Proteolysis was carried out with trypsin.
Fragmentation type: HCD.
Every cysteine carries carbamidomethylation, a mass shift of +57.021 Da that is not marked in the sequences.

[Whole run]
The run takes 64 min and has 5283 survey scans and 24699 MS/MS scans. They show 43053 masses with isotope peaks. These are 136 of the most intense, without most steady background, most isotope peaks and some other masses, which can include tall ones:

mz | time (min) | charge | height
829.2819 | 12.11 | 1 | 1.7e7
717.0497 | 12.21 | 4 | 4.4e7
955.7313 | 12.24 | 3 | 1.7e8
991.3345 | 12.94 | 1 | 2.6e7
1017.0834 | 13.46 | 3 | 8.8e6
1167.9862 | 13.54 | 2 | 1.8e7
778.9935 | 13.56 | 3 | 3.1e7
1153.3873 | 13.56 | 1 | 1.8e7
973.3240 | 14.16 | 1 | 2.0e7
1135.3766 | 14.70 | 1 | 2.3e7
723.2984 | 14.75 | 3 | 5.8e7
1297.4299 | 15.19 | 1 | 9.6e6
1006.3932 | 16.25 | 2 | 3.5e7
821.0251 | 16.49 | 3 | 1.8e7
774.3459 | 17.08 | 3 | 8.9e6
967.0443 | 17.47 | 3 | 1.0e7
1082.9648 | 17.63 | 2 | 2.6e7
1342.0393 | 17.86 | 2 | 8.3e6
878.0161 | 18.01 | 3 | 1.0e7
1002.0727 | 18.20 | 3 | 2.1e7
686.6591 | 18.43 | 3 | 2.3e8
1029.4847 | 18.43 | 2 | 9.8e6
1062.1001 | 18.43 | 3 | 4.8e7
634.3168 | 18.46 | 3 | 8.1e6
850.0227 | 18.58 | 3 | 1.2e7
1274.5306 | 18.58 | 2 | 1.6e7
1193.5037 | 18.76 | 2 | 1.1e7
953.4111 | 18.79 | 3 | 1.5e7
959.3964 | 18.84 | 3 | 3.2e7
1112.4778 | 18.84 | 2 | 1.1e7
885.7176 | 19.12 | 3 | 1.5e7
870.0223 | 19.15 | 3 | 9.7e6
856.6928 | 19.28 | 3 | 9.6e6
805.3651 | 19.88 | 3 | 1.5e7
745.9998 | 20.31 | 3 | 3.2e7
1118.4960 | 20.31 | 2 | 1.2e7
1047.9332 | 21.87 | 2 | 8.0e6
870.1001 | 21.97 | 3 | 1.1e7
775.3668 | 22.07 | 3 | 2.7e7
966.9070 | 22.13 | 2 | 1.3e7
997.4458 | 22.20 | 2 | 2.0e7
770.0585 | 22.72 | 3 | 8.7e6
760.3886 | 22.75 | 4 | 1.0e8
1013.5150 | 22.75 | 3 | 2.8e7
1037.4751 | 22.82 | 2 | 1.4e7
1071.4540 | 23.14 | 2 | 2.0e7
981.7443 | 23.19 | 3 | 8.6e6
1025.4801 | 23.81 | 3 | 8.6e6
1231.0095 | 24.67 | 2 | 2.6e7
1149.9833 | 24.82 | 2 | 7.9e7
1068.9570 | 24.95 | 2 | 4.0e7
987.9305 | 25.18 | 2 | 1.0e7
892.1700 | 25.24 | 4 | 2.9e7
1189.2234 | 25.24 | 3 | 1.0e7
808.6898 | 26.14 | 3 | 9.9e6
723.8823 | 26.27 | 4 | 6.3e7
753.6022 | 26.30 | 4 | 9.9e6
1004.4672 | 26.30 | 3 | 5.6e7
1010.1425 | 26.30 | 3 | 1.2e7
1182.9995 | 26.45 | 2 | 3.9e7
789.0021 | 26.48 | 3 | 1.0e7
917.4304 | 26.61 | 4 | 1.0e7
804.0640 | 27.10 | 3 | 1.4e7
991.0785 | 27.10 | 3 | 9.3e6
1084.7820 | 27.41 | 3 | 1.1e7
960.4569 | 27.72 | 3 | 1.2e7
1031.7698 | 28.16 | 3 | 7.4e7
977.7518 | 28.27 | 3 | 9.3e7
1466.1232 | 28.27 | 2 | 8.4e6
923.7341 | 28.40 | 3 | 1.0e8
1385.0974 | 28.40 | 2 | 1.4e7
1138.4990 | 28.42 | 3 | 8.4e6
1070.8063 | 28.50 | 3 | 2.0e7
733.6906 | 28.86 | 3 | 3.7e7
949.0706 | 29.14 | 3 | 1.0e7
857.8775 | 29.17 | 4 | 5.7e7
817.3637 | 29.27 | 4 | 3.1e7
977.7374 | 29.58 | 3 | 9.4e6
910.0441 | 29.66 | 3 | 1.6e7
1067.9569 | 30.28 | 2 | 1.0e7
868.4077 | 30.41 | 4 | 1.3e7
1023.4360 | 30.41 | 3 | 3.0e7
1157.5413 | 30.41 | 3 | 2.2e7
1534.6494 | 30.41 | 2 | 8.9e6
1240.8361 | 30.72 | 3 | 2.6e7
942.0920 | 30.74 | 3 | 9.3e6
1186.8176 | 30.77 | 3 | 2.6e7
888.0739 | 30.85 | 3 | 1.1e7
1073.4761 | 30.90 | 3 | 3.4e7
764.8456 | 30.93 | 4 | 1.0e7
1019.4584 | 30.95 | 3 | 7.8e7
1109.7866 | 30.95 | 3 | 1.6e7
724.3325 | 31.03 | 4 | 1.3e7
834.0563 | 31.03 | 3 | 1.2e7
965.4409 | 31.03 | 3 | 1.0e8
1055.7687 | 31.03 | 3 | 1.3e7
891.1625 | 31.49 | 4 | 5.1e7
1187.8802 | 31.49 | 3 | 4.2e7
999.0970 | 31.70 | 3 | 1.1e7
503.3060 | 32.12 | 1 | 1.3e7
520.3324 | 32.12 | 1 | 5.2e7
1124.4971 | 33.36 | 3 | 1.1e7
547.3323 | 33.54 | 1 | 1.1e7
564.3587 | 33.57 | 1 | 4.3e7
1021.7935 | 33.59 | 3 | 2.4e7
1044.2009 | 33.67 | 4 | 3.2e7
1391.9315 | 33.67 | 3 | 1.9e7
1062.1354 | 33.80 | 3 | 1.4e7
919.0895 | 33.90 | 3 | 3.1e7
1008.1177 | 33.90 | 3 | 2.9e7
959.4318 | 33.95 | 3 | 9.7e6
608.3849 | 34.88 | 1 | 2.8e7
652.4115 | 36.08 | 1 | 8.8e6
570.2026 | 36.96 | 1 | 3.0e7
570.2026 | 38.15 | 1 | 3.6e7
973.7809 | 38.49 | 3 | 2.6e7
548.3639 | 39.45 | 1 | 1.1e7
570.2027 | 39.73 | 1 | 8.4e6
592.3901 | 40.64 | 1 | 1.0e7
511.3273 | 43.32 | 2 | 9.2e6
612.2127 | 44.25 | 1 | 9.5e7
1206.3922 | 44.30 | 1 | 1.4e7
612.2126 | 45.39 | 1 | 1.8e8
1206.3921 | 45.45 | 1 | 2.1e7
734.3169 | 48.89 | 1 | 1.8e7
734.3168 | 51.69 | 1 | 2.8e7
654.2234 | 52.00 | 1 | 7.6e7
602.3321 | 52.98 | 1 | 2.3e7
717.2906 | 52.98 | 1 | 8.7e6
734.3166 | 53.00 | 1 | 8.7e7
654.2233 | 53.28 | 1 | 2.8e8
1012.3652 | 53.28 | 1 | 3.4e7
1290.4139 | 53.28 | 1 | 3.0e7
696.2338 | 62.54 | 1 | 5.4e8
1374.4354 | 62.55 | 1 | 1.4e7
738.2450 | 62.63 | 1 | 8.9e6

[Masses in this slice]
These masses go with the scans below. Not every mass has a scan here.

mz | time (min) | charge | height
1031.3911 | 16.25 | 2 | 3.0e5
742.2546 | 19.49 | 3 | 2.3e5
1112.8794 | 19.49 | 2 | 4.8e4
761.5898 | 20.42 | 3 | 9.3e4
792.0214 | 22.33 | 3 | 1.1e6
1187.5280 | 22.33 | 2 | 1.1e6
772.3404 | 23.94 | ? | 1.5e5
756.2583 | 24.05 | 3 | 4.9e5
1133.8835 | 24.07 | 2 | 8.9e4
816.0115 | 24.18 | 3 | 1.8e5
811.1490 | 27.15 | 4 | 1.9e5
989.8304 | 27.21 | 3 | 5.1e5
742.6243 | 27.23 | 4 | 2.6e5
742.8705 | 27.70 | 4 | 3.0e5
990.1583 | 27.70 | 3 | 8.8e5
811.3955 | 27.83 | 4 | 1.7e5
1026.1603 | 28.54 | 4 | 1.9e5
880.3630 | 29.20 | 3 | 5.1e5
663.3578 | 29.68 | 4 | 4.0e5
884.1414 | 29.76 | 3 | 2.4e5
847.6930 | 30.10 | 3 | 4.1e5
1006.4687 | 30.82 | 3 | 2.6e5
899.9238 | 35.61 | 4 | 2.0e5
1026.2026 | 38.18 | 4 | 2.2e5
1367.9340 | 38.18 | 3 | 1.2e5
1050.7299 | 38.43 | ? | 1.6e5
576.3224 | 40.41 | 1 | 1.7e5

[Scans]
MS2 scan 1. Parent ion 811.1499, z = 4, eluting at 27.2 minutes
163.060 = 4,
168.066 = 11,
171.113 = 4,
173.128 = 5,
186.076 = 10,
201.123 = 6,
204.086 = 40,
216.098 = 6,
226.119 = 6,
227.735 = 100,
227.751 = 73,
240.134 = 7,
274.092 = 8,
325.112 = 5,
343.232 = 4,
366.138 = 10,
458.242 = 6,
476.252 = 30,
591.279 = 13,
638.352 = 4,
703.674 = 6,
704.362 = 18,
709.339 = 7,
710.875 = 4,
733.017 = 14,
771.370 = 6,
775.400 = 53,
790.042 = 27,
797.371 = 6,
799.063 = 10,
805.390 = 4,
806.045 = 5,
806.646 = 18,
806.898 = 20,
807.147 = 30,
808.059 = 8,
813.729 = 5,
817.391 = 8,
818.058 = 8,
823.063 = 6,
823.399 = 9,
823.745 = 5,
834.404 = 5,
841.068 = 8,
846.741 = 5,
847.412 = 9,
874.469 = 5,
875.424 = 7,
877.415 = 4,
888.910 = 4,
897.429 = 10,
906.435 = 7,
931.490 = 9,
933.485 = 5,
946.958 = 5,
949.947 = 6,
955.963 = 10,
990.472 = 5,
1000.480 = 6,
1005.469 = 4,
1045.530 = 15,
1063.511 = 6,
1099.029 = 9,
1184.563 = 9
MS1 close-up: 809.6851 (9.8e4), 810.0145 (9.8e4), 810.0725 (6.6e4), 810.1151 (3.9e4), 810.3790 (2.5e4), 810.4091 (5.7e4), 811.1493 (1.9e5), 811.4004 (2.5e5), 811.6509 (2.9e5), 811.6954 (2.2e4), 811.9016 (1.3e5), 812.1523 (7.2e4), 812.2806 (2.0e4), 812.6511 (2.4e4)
Candidate peptides:
1. VTGLGNGPQHAQGHGQGAGSVSQANGVAIDPTMK	strong
Assignments: 476.252 [y4] | 591.279 [y5 +D] | 704.362 [y6 +I] | 775.400 [y7 +A] | 874.469 [y8 +V] | 931.490 [y9 +G] | 1045.530 [y10 +N] | 201.123 [b2 +VT] | 834.404 [b18²⁺] | 906.435 [b20²⁺ +GS] | 955.963 [b21²⁺ +V] | 1063.511 [b23²⁺ +SQ] | 709.339 [b23³⁺] | 1099.029 [b24²⁺ +A] | 733.017 [b24³⁺] | 1184.563 [b26²⁺ +NG] | 790.042 [b26³⁺] | 823.063 [b27³⁺ +V] | 846.741 [b28³⁺ +A] | 458.242 [y4-H2O] | 240.134 [b3-H2O] | 897.429 [b20-H2O²⁺] | 946.958 [b21-H2O²⁺] | 990.472 [b22-H2O²⁺] | 173.128 [a2] | 806.646 [parent-H2O⁴⁺] | 806.898 [parent-NH3⁴⁺] | 171.113 [internal-GL] | 216.098 [internal-SQ] | 226.119 [internal-PQ] | 807.147 [parent-NH3⁴⁺+i] | 823.399 [b27³⁺+i]

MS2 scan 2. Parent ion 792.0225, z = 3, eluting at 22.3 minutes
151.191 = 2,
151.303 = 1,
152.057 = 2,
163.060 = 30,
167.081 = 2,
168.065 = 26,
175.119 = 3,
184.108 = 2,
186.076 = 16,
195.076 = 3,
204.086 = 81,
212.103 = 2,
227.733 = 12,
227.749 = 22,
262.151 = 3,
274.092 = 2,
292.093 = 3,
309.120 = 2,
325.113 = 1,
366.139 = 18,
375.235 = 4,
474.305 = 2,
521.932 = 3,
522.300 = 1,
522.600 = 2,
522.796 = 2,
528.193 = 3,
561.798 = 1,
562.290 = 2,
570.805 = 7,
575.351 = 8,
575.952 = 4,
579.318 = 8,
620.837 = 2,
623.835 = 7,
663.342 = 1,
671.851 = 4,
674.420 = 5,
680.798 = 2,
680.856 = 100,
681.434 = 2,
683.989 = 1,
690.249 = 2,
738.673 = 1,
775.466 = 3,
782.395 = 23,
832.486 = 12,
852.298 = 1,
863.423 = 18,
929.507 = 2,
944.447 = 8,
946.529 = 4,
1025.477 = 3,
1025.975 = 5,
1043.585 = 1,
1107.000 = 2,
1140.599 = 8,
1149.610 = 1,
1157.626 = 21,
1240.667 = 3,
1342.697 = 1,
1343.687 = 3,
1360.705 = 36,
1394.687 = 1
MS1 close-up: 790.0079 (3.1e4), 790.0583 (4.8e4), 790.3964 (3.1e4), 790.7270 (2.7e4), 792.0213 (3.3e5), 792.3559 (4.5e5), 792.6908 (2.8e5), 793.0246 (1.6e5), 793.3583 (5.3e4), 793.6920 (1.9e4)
Candidate peptides:
1. NPN(+1216.42)GTVTVISR	strong
Assignments: 175.119 [y1 +R] | 262.151 [y2 +S] | 375.235 [y3 +I] | 474.305 [y4 +V] | 575.351 [y5 +T] | 674.420 [y6 +V] | 775.466 [y7 +T] | 832.486 [y8 +G] | 946.529 [y9 +N] | 1043.585 [y10 +P] | 522.300 [y10²⁺] | 212.103 [b2 +NP] | 929.507 [y9-NH3] | 195.076 [b2-NH3] | 309.120 [b3-NH3] | 184.108 [a2] | 168.065 [ox HexNAc-2H2O] | 186.076 [ox HexNAc-H2O] | 204.086 [ox HexNAc] | 366.139 [ox HexHexNAc] | 521.932 [Y2³⁺] | 528.193 [ox Hex2HexNAc] | 575.952 [Y3³⁺] | 579.318 [Y0²⁺] | 680.856 [Y1²⁺] | 683.989 [Y5³⁺] | 782.395 [Y2²⁺] | 863.423 [Y3²⁺] | 944.447 [Y4²⁺] | 1025.477 [Y5²⁺] | 1157.626 [Y0] | 1360.705 [Y1] | 1025.975 [Y5²⁺+i]

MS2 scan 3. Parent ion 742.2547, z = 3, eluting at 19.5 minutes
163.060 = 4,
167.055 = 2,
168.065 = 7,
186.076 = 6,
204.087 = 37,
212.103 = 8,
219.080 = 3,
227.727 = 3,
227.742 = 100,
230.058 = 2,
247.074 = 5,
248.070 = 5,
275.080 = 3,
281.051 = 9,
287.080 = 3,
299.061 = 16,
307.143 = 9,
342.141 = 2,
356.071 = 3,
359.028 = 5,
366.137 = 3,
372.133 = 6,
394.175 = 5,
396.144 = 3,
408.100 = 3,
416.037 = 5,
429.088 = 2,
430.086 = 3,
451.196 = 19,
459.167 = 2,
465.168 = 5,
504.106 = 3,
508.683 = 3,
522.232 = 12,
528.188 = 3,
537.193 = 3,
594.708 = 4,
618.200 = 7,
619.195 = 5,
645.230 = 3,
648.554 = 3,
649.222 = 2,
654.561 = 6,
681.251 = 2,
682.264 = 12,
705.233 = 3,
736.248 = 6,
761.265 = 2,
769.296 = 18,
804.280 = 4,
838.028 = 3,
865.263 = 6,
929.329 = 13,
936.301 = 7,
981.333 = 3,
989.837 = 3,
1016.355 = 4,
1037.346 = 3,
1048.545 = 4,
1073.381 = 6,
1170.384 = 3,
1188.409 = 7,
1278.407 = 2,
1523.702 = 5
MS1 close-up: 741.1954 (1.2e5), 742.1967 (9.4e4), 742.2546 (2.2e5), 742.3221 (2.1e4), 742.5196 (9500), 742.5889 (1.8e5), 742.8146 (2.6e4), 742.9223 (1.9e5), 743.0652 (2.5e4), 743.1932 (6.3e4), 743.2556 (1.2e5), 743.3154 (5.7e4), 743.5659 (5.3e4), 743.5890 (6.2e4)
Candidate peptides:
1. MDPNCSCATDGSCSCAGSCK	very strong
Assignments: 307.143 [y2 +CK] | 394.175 [y3 +S] | 451.196 [y4 +G] | 522.232 [y5 +A] | 682.264 [y6 +C] | 769.296 [y7 +S] | 929.329 [y8 +C] | 465.168 [y8²⁺] | 1016.355 [y9 +S] | 508.683 [y9²⁺] | 1073.381 [y10 +G] | 537.193 [y10²⁺] | 1188.409 [y11 +D] | 594.708 [y11²⁺] | 645.230 [y12²⁺ +T] | 804.280 [y15²⁺ +SCA] | 989.837 [y18²⁺ +PNC] | 247.074 [b2 +MD] | 618.200 [b5 +PNC] | 705.233 [b6 +S] | 865.263 [b7 +C] | 936.301 [b8 +A] | 1037.346 [b9 +T] | 528.188 [y10-H2O²⁺] | 981.333 [y18-NH3²⁺] | 1278.407 [b12-H2O] | 219.080 [a2] | 736.248 [parent-H2O³⁺] | 372.133 [internal-PNC] | 408.100 [internal-CSC] | 459.167 [internal-PNCS] | 619.195 [internal-PNCSC]

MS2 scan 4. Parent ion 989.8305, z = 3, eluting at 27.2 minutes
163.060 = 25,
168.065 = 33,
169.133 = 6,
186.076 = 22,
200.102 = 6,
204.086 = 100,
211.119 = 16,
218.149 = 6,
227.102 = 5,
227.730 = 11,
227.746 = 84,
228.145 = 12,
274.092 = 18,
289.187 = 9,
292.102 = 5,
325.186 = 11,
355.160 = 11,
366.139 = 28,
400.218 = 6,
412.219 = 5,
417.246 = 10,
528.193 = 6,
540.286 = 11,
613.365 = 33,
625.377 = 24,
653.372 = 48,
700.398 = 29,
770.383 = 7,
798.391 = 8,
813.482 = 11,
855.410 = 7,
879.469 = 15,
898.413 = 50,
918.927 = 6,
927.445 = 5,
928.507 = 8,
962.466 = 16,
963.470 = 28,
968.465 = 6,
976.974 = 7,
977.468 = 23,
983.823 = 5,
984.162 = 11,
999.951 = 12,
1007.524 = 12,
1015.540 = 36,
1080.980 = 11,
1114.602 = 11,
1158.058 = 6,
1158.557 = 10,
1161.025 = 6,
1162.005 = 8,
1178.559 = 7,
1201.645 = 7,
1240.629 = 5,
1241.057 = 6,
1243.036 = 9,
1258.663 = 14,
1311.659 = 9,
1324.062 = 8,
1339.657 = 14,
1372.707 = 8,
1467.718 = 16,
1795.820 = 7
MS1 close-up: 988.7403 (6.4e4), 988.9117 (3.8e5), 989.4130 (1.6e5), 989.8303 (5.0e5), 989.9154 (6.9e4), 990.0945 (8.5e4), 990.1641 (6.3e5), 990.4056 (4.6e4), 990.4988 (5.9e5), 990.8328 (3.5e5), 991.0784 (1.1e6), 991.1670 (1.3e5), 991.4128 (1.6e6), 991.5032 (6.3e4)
Candidate peptides:
1. ARPSQLPEQSSSAQQNGSVSDISPVQAAK	very strong
Assignments: 218.149 [y2 +AK] | 289.187 [y3 +A] | 417.246 [y4 +Q] | 613.365 [y6 +PV] | 700.398 [y7 +S] | 813.482 [y8 +I] | 928.507 [y9 +D] | 1015.540 [y10 +S] | 1114.602 [y11 +V] | 1201.645 [y12 +S] | 1258.663 [y13 +G] | 1372.707 [y14 +N] | 1158.058 [y23²⁺] | 228.145 [b2 +AR] | 540.286 [b5 +PSQ] | 653.372 [b6 +L] | 879.469 [b8 +PE] | 1007.524 [b9 +Q] | 1339.657 [b13] | 1467.718 [b14 +Q] | 798.391 [b15²⁺ +Q] | 855.410 [b16²⁺ +N] | 927.445 [b18²⁺ +GS] | 976.974 [b19²⁺ +V] | 400.218 [y4-NH3] | 211.119 [b2-NH3] | 918.927 [b18-NH3²⁺] | 968.465 [b19-NH3²⁺] | 625.377 [a6] | 1311.659 [a13] | 983.823 [parent-H2O³⁺] | 984.162 [parent-NH3³⁺] | 325.186 [internal-PVQ] | 355.160 [internal-PEQ] | 412.219 [internal-SPVQ] | 1158.557 [y23²⁺+i]

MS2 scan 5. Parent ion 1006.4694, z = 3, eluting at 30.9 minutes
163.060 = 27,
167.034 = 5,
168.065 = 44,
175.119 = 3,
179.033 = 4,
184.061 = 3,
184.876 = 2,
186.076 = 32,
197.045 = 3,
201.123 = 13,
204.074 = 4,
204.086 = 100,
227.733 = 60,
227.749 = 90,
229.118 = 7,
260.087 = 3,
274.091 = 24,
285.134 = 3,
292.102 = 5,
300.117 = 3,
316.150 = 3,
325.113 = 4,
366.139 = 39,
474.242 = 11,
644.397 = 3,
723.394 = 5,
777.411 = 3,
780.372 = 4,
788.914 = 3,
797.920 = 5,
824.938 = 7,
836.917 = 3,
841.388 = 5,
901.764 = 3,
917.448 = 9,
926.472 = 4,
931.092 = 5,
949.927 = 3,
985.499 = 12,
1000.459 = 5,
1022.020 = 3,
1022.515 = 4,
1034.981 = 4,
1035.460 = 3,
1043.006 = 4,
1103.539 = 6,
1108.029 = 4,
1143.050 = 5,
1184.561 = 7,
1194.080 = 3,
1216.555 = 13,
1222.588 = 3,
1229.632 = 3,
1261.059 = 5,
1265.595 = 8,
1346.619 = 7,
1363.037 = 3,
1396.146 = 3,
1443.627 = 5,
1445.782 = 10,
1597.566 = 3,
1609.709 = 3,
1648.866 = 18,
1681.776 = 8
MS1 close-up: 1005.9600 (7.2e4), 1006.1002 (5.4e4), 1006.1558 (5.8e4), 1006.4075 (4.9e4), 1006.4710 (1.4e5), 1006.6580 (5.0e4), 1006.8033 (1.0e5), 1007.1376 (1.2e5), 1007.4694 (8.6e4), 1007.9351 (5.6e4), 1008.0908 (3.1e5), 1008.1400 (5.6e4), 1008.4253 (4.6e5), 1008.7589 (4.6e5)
Candidate peptides:
1. DLSGDSGTAEDPSLLNTKPSDGGTLDGNQR	strong
Assignments: 175.119 [y1 +R] | 474.242 [y4 +GNQ] | 917.448 [y9] | 1216.555 [y12 +PSD] | 780.372 [y15²⁺ +NTK] | 836.917 [y16²⁺ +L] | 985.499 [y19²⁺ +PSL] | 1043.006 [y20²⁺ +D] | 1143.050 [y22²⁺ +AE] | 1265.595 [y25²⁺ +SGT] | 229.118 [b2 +DL] | 316.150 [b3 +S] | 1184.561 [y23-H2O²⁺] | 201.123 [a2] | 1000.459 [parent-H2O³⁺]

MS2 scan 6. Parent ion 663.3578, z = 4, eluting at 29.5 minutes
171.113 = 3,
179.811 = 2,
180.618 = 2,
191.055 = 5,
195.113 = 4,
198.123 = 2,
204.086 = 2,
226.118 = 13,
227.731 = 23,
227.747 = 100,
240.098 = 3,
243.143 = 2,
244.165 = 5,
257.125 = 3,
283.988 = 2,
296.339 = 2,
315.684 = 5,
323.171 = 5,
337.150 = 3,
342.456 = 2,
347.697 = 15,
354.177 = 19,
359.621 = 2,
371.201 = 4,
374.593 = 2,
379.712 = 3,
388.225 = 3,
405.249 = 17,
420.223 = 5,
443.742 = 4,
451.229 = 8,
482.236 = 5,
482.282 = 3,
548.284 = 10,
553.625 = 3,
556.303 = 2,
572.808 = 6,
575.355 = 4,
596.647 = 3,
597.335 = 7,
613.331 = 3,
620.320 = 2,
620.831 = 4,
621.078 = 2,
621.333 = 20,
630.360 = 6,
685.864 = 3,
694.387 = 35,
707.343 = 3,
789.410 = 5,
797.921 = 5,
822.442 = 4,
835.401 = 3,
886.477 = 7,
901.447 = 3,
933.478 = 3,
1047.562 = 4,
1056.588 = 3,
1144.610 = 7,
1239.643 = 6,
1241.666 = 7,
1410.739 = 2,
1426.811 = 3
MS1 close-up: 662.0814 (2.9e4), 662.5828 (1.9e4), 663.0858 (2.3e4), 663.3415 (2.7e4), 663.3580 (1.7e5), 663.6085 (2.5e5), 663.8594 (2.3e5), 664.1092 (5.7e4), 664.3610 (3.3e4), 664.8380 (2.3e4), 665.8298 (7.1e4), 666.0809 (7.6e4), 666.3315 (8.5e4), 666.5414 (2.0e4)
Candidate peptides:
1. GLPPPLPQQQPQQPPPQQPPQQPK	strong
Assignments: 244.165 [y2 +PK] | 597.335 [y5 +PQQ] | 694.387 [y6 +P] | 347.697 [y6²⁺] | 822.442 [y7 +Q] | 1047.562 [y9 +PQ] | 1144.610 [y10 +P] | 572.808 [y10²⁺] | 1241.666 [y11 +P] | 621.333 [y11²⁺] | 797.921 [y14²⁺ +PQQ] | 620.831 [y22⁴⁺] | 171.113 [b2 +GL] | 575.355 [b6] | 1056.588 [b10] | 933.478 [y8-NH3] | 789.410 [y14-NH3²⁺] | 323.171 [internal-QPP] | 354.177 [internal-PQQ] | 405.249 [internal-LPPP] | 420.223 [internal-QPPP] | 451.229 [internal-PQQP] | 482.236 [internal-PQQQ] | 548.284 [internal-PQQPP] | 630.360 [internal-PPPLPQ] | 707.343 [internal-PQQQPQ] | 621.078 [y22⁴⁺+i]

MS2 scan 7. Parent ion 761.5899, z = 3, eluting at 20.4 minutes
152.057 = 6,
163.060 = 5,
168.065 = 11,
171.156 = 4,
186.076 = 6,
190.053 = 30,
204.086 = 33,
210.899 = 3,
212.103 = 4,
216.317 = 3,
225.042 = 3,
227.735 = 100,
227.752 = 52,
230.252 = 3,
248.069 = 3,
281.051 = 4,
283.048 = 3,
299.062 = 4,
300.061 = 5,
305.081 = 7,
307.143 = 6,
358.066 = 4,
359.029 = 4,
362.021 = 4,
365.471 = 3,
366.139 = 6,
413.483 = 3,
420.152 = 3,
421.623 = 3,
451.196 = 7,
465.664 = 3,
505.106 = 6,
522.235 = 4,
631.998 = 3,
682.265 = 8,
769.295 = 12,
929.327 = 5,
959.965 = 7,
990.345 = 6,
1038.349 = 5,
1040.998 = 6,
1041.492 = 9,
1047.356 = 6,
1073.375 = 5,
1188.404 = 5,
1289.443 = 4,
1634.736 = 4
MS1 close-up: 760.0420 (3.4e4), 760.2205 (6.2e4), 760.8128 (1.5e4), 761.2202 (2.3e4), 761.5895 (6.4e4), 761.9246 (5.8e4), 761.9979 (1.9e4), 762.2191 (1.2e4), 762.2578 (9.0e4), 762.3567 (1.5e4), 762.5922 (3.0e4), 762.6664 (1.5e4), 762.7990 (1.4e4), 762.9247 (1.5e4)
Relative to scan 3, this peptide measures about 58.01 Da heavier. Shared peaks include that scan's y2, y4, y5, y6, y7, y8, y10 and y11. Moved by the same mass: that scan's b2 to 305.081.
Candidate peptides:
1. (+42.01)-M(+15.99)DPNCSCATDGSCSCAGSCK	very strong
Assignments: 307.143 [y2 +CK] | 451.196 [y4 +GS] | 522.235 [y5 +A] | 682.265 [y6 +C] | 769.295 [y7 +S] | 929.327 [y8 +C] | 1073.375 [y10 +GS] | 1188.404 [y11 +D] | 1289.443 [y12 +T] | 1047.356 [y19²⁺] | 190.053 [b1 +(+42.01)-M(+15.99)] | 305.081 [b2 +D] | 1038.349 [y19-H2O²⁺] | 420.152 [internal-SCAT]

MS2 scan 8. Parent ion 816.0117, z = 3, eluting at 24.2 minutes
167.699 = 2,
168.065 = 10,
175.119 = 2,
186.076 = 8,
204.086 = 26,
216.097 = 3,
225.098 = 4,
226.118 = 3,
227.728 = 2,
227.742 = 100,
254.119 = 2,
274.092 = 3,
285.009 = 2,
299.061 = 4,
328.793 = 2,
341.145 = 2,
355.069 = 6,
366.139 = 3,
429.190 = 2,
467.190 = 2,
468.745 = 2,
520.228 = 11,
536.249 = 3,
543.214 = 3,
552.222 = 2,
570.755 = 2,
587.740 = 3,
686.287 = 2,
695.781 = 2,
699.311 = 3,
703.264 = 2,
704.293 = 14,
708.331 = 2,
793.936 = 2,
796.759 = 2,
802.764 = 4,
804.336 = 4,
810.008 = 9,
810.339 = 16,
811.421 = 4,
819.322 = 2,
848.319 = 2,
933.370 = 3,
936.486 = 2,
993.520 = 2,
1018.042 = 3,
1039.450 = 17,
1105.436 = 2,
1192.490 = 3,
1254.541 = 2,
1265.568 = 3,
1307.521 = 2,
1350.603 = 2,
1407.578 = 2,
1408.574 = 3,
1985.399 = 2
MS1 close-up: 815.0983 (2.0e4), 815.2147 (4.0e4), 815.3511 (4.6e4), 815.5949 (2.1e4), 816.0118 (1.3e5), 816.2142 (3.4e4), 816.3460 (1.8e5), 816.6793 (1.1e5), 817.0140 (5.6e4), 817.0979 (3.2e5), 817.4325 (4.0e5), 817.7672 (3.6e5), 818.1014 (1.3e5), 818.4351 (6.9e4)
Candidate peptides:
1. HSGFSTSDNSTANTPQDYSGNMK	strong
Assignments: 536.249 [y5] | 699.311 [y6 +Y] | 1039.450 [y9 +PQD] | 520.228 [y9²⁺] | 570.755 [y10²⁺ +T] | 1254.541 [y11 +N] | 225.098 [b2 +HS] | 429.190 [b4 +GF] | 704.293 [b7 +STS] | 819.322 [b8 +D] | 933.370 [b9 +N] | 467.190 [b9²⁺] | 1192.490 [b12 +STA] | 1407.578 [b14 +NT] | 686.287 [b7-H2O] | 552.222 [b11-H2O²⁺] | 587.740 [b12-H2O²⁺] | 695.781 [b14-NH3²⁺] | 810.008 [parent-H2O³⁺] | 810.339 [parent-NH3³⁺] | 341.145 [internal-PQD] | 1408.574 [b14+i]

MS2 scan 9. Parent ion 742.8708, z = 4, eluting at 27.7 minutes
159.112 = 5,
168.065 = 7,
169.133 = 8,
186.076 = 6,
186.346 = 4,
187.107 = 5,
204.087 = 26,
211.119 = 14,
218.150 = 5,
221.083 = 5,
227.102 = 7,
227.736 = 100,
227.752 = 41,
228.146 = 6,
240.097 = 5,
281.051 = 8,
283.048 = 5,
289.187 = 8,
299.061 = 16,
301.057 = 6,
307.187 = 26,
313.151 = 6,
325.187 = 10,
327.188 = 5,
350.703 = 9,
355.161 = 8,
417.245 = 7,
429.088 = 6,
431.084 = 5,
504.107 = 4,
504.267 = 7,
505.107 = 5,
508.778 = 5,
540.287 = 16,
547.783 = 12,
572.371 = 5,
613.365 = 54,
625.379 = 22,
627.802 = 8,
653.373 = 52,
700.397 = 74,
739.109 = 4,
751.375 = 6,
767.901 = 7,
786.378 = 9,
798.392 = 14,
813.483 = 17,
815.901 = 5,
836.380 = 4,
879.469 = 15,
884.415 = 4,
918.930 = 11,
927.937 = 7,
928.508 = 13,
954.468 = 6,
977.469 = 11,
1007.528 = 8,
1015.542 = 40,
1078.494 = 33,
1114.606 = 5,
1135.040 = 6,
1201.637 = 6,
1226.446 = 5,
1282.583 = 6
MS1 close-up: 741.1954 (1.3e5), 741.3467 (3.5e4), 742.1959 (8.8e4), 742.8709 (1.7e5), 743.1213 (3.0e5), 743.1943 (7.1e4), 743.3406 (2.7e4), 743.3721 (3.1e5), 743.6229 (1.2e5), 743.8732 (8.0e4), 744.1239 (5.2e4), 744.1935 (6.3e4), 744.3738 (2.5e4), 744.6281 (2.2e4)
Relative to scan 4, this peptide measures about 0.98 Da heavier. The peaks in common include scan 4's y4, y6, y7, y8, y9, y10, y11 and y12. Shifted by that mass, divided by the ion's charge: scan 4's b18²⁺ to 927.937, b19²⁺ to 977.469.
Candidate peptides:
1. ARPSQLPEQSSSAQQN(+0.98)GSVSDISPVQAAK	strong
Assignments: 218.150 [y2 +AK] | 289.187 [y3 +A] | 417.245 [y4 +Q] | 613.365 [y6 +PV] | 307.187 [y6²⁺] | 700.397 [y7 +S] | 350.703 [y7²⁺] | 813.483 [y8 +I] | 928.508 [y9 +D] | 1015.542 [y10 +S] | 1114.606 [y11 +V] | 1201.637 [y12 +S] | 751.375 [y15²⁺ +QN(+0.98)G] | 228.146 [b2 +AR] | 540.287 [b5 +PSQ] | 653.373 [b6 +L] | 327.188 [b6²⁺] | 879.469 [b8 +PE] | 1007.528 [b9 +Q] | 504.267 [b9²⁺] | 547.783 [b10²⁺ +S] | 798.392 [b15²⁺] | 884.415 [b17²⁺ +N(+0.98)G] | 927.937 [b18²⁺ +S] | 977.469 [b19²⁺ +V] | 1078.494 [b21²⁺ +SD] | 1135.040 [b22²⁺ +I] | 211.119 [b2-NH3] | 918.930 [b18-H2O²⁺] | 625.379 [a6] | 159.112 [internal-SV-CO] | 187.107 [internal-SV] | 227.102 [internal-PE] | 313.151 [internal-PSQ] | 325.187 [internal-PVQ] | 355.161 [internal-PEQ]

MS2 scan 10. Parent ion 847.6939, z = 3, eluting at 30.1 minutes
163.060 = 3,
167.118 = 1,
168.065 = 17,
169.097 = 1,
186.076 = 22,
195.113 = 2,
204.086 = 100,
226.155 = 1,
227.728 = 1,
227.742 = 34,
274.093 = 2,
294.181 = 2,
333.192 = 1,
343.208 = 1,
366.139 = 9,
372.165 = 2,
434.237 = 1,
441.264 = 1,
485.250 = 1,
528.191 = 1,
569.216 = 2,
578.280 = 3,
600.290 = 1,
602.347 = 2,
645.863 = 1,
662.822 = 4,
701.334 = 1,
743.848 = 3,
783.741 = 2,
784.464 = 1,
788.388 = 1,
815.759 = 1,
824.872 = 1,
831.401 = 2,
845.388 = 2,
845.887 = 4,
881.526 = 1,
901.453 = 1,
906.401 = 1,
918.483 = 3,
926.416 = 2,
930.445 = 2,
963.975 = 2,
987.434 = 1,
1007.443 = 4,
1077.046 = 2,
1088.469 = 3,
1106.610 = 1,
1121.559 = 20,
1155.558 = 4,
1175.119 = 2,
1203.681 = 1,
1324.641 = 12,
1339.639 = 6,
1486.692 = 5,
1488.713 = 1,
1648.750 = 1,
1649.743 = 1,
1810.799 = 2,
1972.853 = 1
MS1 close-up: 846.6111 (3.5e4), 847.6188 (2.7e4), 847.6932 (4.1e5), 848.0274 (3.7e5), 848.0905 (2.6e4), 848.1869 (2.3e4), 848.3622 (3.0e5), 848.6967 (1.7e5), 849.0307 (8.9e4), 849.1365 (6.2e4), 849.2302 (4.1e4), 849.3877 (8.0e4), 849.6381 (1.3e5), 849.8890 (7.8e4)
Candidate peptides:
1. WAN(+1622.58)ITWK	strong
Assignments: 333.192 [y2 +WK] | 434.237 [y3 +T] | 372.165 [b3 +WAN] | 485.250 [b4 +I] | 168.065 [ox HexNAc-2H2O] | 186.076 [ox HexNAc-H2O] | 204.086 [ox HexNAc] | 366.139 [ox HexHexNAc] | 528.191 [ox Hex2HexNAc] | 662.822 [Y2²⁺] | 743.848 [Y3²⁺] | 824.872 [Y4²⁺] | 918.483 [Y0] | 1121.559 [Y1] | 1324.641 [Y2] | 1486.692 [Y3] | 1648.750 [Y4] | 1810.799 [Y5] | 1649.743 [Y4+i]

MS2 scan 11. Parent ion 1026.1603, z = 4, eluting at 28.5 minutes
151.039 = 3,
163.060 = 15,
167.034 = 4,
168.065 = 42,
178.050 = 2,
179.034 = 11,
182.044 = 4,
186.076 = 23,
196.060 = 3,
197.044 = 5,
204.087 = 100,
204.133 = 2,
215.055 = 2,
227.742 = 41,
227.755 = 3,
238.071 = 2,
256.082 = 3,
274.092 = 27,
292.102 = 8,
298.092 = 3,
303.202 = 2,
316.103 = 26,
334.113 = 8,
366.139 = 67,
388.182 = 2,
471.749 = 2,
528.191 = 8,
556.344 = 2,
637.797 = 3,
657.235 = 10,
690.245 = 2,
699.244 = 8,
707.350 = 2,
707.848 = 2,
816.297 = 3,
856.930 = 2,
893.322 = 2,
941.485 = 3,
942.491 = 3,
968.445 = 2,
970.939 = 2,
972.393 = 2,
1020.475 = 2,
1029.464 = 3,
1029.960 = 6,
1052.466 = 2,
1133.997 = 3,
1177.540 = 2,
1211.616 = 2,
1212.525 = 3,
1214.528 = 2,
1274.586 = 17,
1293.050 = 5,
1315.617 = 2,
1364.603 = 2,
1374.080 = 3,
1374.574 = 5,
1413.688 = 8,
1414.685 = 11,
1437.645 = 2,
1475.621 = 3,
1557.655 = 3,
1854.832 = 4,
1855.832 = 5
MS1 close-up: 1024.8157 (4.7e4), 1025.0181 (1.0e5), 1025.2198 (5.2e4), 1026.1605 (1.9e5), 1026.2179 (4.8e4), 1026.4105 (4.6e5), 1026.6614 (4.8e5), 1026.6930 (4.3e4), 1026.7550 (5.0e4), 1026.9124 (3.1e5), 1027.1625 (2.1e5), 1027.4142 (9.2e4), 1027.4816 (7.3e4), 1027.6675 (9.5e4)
Candidate peptides:
1. NTTTYPPMCSQDGVVGK, glycosylated (about 2247 Da of glycan, composition uncertain)	strong
Assignments: 204.133 [y2 +GK] | 303.202 [y3 +V] | 1177.540 [y11] | 1274.586 [y12 +P] | 637.797 [y12²⁺] | 1437.645 [y13 +Y] | 168.065 [ox HexNAc-2H2O] | 186.076 [ox HexNAc-H2O] | 204.087 [ox HexNAc] | 274.092 [ox NeuAc-H2O] | 292.102 [ox NeuAc] | 366.139 [ox HexHexNAc] | 528.191 [ox Hex2HexNAc] | 657.235 [ox HexHexNAcNeuAc] | 1029.464 [Y1²⁺] | 1293.050 [Y4²⁺] | 1374.080 [Y5²⁺] | 1854.832 [Y0] | 1029.960 [Y1²⁺+i] | 1374.574 [Y5²⁺+i] | 1855.832 [Y0+i]

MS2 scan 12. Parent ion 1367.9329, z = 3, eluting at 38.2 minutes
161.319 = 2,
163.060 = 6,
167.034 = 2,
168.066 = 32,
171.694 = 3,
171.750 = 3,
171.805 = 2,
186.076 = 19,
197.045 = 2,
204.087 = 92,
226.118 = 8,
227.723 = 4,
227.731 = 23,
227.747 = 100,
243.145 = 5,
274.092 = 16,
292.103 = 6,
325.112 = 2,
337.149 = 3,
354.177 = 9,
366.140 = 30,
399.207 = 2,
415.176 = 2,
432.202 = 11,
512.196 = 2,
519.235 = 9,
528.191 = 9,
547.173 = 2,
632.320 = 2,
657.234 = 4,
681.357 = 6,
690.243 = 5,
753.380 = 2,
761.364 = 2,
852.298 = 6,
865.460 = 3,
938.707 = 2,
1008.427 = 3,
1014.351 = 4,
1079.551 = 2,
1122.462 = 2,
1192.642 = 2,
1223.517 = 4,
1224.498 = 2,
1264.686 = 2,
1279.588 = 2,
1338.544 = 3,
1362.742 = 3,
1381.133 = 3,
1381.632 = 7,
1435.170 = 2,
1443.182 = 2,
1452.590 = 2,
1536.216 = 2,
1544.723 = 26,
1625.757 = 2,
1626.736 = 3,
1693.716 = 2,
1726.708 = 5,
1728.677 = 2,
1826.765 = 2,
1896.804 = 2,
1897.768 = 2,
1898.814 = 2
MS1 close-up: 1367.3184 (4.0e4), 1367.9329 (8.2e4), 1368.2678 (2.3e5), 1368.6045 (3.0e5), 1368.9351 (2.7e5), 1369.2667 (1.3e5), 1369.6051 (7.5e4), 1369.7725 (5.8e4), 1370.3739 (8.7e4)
Candidate peptides:
1. VDIPQQPMGIIAVANDTNSCELSPCR, glycosylated (about 1216 Da of glycan, composition uncertain)	strong
Assignments: 432.202 [y3 +PCR] | 519.235 [y4 +S] | 632.320 [y5 +L] | 761.364 [y6 +E] | 1008.427 [y8 +SC] | 1122.462 [y9 +N] | 1223.517 [y10 +T] | 1338.544 [y11 +D] | 1452.590 [y12 +N] | 1693.716 [y15 +AVA] | 1279.588 [y23²⁺] | 681.357 [b6] | 1079.551 [b10] | 1192.642 [b11 +I] | 1362.742 [b13 +AV] | 415.176 [y3-NH3] | 168.066 [ox HexNAc-2H2O] | 186.076 [ox HexNAc-H2O] | 204.087 [ox HexNAc] | 366.140 [ox HexHexNAc] | 528.191 [ox Hex2HexNAc] | 1443.182 [Y0²⁺] | 1544.723 [Y1²⁺] | 226.118 [internal-PQ] | 354.177 [internal-PQQ] | 399.207 [internal-PMGI]

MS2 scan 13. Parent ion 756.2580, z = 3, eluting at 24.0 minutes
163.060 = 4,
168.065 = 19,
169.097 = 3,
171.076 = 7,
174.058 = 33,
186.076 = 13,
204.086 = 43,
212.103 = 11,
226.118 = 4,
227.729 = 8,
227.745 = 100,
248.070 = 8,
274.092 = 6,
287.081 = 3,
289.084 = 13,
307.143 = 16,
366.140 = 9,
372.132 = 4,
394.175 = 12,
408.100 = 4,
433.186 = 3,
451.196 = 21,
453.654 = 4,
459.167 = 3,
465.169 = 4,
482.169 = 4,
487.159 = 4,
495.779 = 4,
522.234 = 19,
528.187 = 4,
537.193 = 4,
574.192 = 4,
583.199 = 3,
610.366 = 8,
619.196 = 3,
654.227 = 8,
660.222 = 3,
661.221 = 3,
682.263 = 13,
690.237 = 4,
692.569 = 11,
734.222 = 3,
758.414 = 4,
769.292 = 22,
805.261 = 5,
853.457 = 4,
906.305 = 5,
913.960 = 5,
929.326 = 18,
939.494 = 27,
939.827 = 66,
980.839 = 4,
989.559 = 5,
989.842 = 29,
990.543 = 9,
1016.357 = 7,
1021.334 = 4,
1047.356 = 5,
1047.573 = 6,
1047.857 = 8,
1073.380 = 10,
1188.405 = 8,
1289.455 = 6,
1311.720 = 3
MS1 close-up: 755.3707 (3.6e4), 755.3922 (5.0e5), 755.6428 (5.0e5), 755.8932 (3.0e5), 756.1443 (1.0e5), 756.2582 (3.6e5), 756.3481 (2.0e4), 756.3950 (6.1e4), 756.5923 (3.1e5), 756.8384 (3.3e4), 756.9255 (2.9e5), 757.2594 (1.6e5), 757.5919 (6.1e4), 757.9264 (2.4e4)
Relative to scan 7, the neutral mass is about 16.00 Da lighter. The peaks in common include scan 7's y5, y6, y7, y8, y10, y11, y12 and y19²⁺. Shifted by that mass: scan 7's b1 to 174.058, b2 to 289.084.
Candidate peptides:
1. (+42.01)-MDPNCSCATDGSCSCAGSCK	very strong
Assignments: 307.143 [y2 +CK] | 394.175 [y3 +S] | 451.196 [y4 +G] | 522.234 [y5 +A] | 682.263 [y6 +C] | 769.292 [y7 +S] | 929.326 [y8 +C] | 465.169 [y8²⁺] | 1016.357 [y9 +S] | 1073.380 [y10 +G] | 537.193 [y10²⁺] | 1188.405 [y11 +D] | 1289.455 [y12 +T] | 989.842 [y18²⁺] | 1047.356 [y19²⁺ +D] | 174.058 [b1 +(+42.01)-M] | 289.084 [b2 +D] | 433.186 [y4-H2O] | 528.187 [y10-H2O²⁺] | 980.839 [y18-H2O²⁺] | 482.169 [b4-H2O] | 372.132 [internal-PNC] | 408.100 [internal-CSC] | 459.167 [internal-PNCS] | 487.159 [internal-DPNC] | 619.196 [internal-PNCSC] | 690.237 [internal-PNCSCA] | 1047.857 [y19²⁺+i]

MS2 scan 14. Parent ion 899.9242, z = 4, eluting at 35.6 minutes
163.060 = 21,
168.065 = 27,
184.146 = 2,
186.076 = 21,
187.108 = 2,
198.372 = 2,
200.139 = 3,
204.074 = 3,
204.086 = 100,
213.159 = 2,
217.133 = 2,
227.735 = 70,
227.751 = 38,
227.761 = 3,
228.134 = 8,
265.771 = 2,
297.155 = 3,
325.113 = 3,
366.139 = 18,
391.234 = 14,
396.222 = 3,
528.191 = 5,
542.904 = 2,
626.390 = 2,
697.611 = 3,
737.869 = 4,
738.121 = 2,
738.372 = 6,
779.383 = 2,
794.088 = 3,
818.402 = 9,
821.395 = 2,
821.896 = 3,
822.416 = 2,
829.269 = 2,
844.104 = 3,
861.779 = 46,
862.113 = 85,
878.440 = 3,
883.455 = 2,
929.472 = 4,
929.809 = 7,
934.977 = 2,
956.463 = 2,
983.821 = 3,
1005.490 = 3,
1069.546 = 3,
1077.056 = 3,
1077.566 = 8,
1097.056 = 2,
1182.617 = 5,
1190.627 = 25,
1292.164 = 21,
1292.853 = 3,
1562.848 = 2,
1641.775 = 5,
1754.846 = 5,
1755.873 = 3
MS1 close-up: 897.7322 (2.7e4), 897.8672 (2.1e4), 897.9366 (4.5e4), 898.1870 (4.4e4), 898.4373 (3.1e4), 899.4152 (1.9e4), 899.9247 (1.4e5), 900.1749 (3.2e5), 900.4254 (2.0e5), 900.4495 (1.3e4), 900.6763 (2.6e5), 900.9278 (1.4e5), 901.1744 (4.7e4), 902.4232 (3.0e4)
Candidate peptides:
1. N(+1216.42)LSVVILGASDKDLHPNTDPFK	strong
Assignments: 391.234 [y3 +PFK] | 818.402 [y7] | 1641.775 [y15] | 821.395 [y15²⁺] | 1754.846 [y16 +L] | 1077.056 [y20²⁺] | 228.134 [b2 +NL] | 626.390 [b6] | 1562.848 [b15] | 297.155 [b3-H2O] | 396.222 [b4-H2O] | 200.139 [a2] | 168.065 [ox HexNAc-2H2O] | 186.076 [ox HexNAc-H2O] | 204.086 [ox HexNAc] | 366.139 [ox HexHexNAc] | 528.191 [ox Hex2HexNAc] | 737.869 [Y3⁴⁺] | 794.088 [Y0³⁺] | 861.779 [Y1³⁺] | 1190.627 [Y0²⁺] | 1292.164 [Y1²⁺] | 187.108 [internal-SV] | 213.159 [internal-VI] | 738.121 [Y3⁴⁺+i] | 738.372 [Y3⁴⁺+2i] | 821.896 [y15²⁺+i] | 862.113 [Y1³⁺+i] | 1077.566 [y20²⁺+i]

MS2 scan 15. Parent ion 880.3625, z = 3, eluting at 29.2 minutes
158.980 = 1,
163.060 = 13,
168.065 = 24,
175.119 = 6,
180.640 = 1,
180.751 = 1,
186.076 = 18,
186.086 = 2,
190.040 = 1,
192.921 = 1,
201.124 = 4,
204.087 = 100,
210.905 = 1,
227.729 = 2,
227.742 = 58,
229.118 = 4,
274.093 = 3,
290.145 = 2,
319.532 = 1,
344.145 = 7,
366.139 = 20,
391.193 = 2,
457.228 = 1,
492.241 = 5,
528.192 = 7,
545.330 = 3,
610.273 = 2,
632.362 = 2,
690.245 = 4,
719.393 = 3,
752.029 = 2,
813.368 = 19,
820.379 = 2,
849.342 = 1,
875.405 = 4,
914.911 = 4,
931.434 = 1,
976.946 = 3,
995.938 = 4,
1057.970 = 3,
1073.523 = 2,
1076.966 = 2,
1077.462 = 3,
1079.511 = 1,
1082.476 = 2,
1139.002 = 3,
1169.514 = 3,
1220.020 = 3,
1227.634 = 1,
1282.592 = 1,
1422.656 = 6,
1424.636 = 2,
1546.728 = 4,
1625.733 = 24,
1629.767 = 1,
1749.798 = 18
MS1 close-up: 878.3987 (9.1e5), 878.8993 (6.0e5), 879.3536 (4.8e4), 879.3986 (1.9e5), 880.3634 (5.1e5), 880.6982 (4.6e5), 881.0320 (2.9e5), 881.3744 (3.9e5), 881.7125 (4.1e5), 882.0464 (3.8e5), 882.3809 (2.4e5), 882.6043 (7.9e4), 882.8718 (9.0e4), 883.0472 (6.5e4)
Candidate peptides:
1. DLDLSCN(+1216.42)ITTDR	strong
Assignments: 175.119 [y1 +R] | 290.145 [y2 +D] | 391.193 [y3 +T] | 492.241 [y4 +T] | 1079.511 [y9] | 229.118 [b2 +DL] | 344.145 [b3 +D] | 457.228 [b4 +L] | 201.124 [a2] | 168.065 [ox HexNAc-2H2O] | 186.076 [ox HexNAc-H2O] | 204.087 [ox HexNAc] | 366.139 [ox HexHexNAc] | 528.192 [ox Hex2HexNAc] | 610.273 [Y2³⁺] | 813.368 [Y1²⁺] | 914.911 [Y2²⁺] | 995.938 [Y3²⁺] | 1076.966 [Y4²⁺] | 1422.656 [Y0] | 1625.733 [Y1] | 1077.462 [Y4²⁺+i]

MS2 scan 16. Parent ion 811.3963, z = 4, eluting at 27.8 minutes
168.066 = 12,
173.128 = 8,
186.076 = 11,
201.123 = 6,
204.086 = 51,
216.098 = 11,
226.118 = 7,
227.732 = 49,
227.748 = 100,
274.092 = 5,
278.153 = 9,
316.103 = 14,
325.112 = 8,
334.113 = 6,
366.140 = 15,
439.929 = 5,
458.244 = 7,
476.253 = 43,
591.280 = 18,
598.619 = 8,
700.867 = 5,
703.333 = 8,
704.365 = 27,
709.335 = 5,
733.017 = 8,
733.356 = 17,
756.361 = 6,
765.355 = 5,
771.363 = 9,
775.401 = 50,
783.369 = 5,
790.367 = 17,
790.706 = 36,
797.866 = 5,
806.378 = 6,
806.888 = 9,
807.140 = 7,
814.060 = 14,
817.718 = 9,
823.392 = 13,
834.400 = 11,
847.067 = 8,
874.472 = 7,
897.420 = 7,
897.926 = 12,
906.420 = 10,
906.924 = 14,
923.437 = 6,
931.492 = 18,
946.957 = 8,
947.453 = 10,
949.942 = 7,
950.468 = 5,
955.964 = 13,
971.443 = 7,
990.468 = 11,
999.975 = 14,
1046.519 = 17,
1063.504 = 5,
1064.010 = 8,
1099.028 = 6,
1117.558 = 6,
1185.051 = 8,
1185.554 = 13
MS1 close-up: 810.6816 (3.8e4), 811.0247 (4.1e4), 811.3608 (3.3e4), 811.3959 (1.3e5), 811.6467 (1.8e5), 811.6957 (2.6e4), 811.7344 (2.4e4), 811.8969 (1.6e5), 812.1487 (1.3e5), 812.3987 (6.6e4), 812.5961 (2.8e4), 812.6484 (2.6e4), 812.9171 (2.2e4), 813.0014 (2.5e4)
Relative to scan 1, the neutral mass is about 0.99 Da heavier. Recurring here: that scan's b24²⁺, b24³⁺, y4, y5, y6, y7, y8 and y9. Shifted by that mass, divided by the ion's charge: scan 1's b26²⁺ to 1185.051, b26³⁺ to 790.367, b27³⁺ to 823.392, b28³⁺ to 847.067, y10 to 1046.519.
Candidate peptides:
1. VTGLGNGPQHAQGHGQGAGSVSQAN(+0.98)GVAIDPTMK	strong
Assignments: 278.153 [y2 +MK] | 476.253 [y4 +PT] | 591.280 [y5 +D] | 704.365 [y6 +I] | 775.401 [y7 +A] | 874.472 [y8 +V] | 931.492 [y9 +G] | 1046.519 [y10 +N(+0.98)] | 1117.558 [y11 +A] | 201.123 [b2 +VT] | 834.400 [b18²⁺] | 906.420 [b20²⁺ +GS] | 955.964 [b21²⁺ +V] | 1063.504 [b23²⁺ +SQ] | 709.335 [b23³⁺] | 1099.028 [b24²⁺ +A] | 733.017 [b24³⁺] | 771.363 [b25³⁺ +N(+0.98)] | 1185.051 [b26²⁺ +G] | 790.367 [b26³⁺] | 823.392 [b27³⁺ +V] | 847.067 [b28³⁺ +A] | 458.244 [y4-H2O] | 897.420 [b20-H2O²⁺] | 946.957 [b21-H2O²⁺] | 947.453 [b21-NH3²⁺] | 990.468 [b22-H2O²⁺] | 173.128 [a2] | 806.888 [parent-H2O⁴⁺] | 807.140 [parent-NH3⁴⁺] | 216.098 [internal-SQ] | 226.118 [internal-PQ] | 733.356 [b24³⁺+i] | 790.706 [b26³⁺+i] | 897.926 [b20-H2O²⁺+i] | 906.924 [b20²⁺+i] | 1064.010 [b23²⁺+i] | 1185.554 [b26²⁺+i]

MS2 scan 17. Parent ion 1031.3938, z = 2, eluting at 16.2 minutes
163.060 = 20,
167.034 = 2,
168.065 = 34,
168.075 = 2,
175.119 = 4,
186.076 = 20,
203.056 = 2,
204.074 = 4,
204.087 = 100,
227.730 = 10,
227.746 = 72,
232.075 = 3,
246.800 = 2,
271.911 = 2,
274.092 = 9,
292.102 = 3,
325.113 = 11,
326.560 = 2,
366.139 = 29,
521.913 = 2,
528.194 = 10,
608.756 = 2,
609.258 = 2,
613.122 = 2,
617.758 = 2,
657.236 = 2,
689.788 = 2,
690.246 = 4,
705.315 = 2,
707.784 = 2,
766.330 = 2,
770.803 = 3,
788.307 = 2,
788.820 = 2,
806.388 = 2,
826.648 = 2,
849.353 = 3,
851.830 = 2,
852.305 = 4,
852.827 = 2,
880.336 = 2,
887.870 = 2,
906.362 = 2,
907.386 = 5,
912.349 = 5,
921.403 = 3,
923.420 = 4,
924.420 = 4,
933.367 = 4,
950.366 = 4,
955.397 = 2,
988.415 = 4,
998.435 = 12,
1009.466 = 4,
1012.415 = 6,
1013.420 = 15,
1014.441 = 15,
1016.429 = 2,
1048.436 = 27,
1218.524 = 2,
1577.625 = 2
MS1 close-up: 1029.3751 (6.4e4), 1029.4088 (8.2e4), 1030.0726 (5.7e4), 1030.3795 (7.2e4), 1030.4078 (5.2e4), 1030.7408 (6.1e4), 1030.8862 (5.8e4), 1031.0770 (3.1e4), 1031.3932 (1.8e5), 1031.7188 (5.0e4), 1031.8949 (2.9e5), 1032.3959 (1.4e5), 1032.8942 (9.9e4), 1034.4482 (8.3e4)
Candidate peptides: unassigned

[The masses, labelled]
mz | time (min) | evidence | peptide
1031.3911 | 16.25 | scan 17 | not assigned
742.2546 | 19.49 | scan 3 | MDPNCSCATDGSCSCAGSCK
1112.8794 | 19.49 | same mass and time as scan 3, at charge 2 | MDPNCSCATDGSCSCAGSCK
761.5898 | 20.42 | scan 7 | (+42.01)-M(+15.99)DPNCSCATDGSCSCAGSCK
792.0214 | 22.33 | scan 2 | NPN(+1216.42)GTVTVISR
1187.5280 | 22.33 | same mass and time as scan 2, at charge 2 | NPN(+1216.42)GTVTVISR
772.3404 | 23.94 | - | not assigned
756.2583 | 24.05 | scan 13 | (+42.01)-MDPNCSCATDGSCSCAGSCK
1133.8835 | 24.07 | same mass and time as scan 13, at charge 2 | (+42.01)-MDPNCSCATDGSCSCAGSCK
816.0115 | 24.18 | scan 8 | HSGFSTSDNSTANTPQDYSGNMK
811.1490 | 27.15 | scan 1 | VTGLGNGPQHAQGHGQGAGSVSQANGVAIDPTMK
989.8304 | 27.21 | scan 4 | ARPSQLPEQSSSAQQNGSVSDISPVQAAK
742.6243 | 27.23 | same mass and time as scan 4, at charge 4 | ARPSQLPEQSSSAQQNGSVSDISPVQAAK
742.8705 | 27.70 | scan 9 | ARPSQLPEQSSSAQQN(+0.98)GSVSDISPVQAAK
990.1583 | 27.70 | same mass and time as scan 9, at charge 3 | ARPSQLPEQSSSAQQN(+0.98)GSVSDISPVQAAK
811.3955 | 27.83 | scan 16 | VTGLGNGPQHAQGHGQGAGSVSQAN(+0.98)GVAIDPTMK
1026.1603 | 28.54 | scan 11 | NTTTYPPMCSQDGVVGK carrying about 2247 Da of N-glycan of unsettled composition
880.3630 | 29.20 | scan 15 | DLDLSCN(+1216.42)ITTDR
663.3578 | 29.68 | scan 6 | GLPPPLPQQQPQQPPPQQPPQQPK
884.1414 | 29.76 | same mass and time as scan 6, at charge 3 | GLPPPLPQQQPQQPPPQQPPQQPK
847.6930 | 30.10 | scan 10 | WAN(+1622.58)ITWK
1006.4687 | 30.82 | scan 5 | DLSGDSGTAEDPSLLNTKPSDGGTLDGNQR
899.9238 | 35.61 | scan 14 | N(+1216.42)LSVVILGASDKDLHPNTDPFK
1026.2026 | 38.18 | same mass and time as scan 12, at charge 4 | VDIPQQPMGIIAVANDTNSCELSPCR carrying about 1216 Da of N-glycan of unsettled composition
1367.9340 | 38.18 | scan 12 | VDIPQQPMGIIAVANDTNSCELSPCR plus an N-glycan near 1216 Da; its composition is open
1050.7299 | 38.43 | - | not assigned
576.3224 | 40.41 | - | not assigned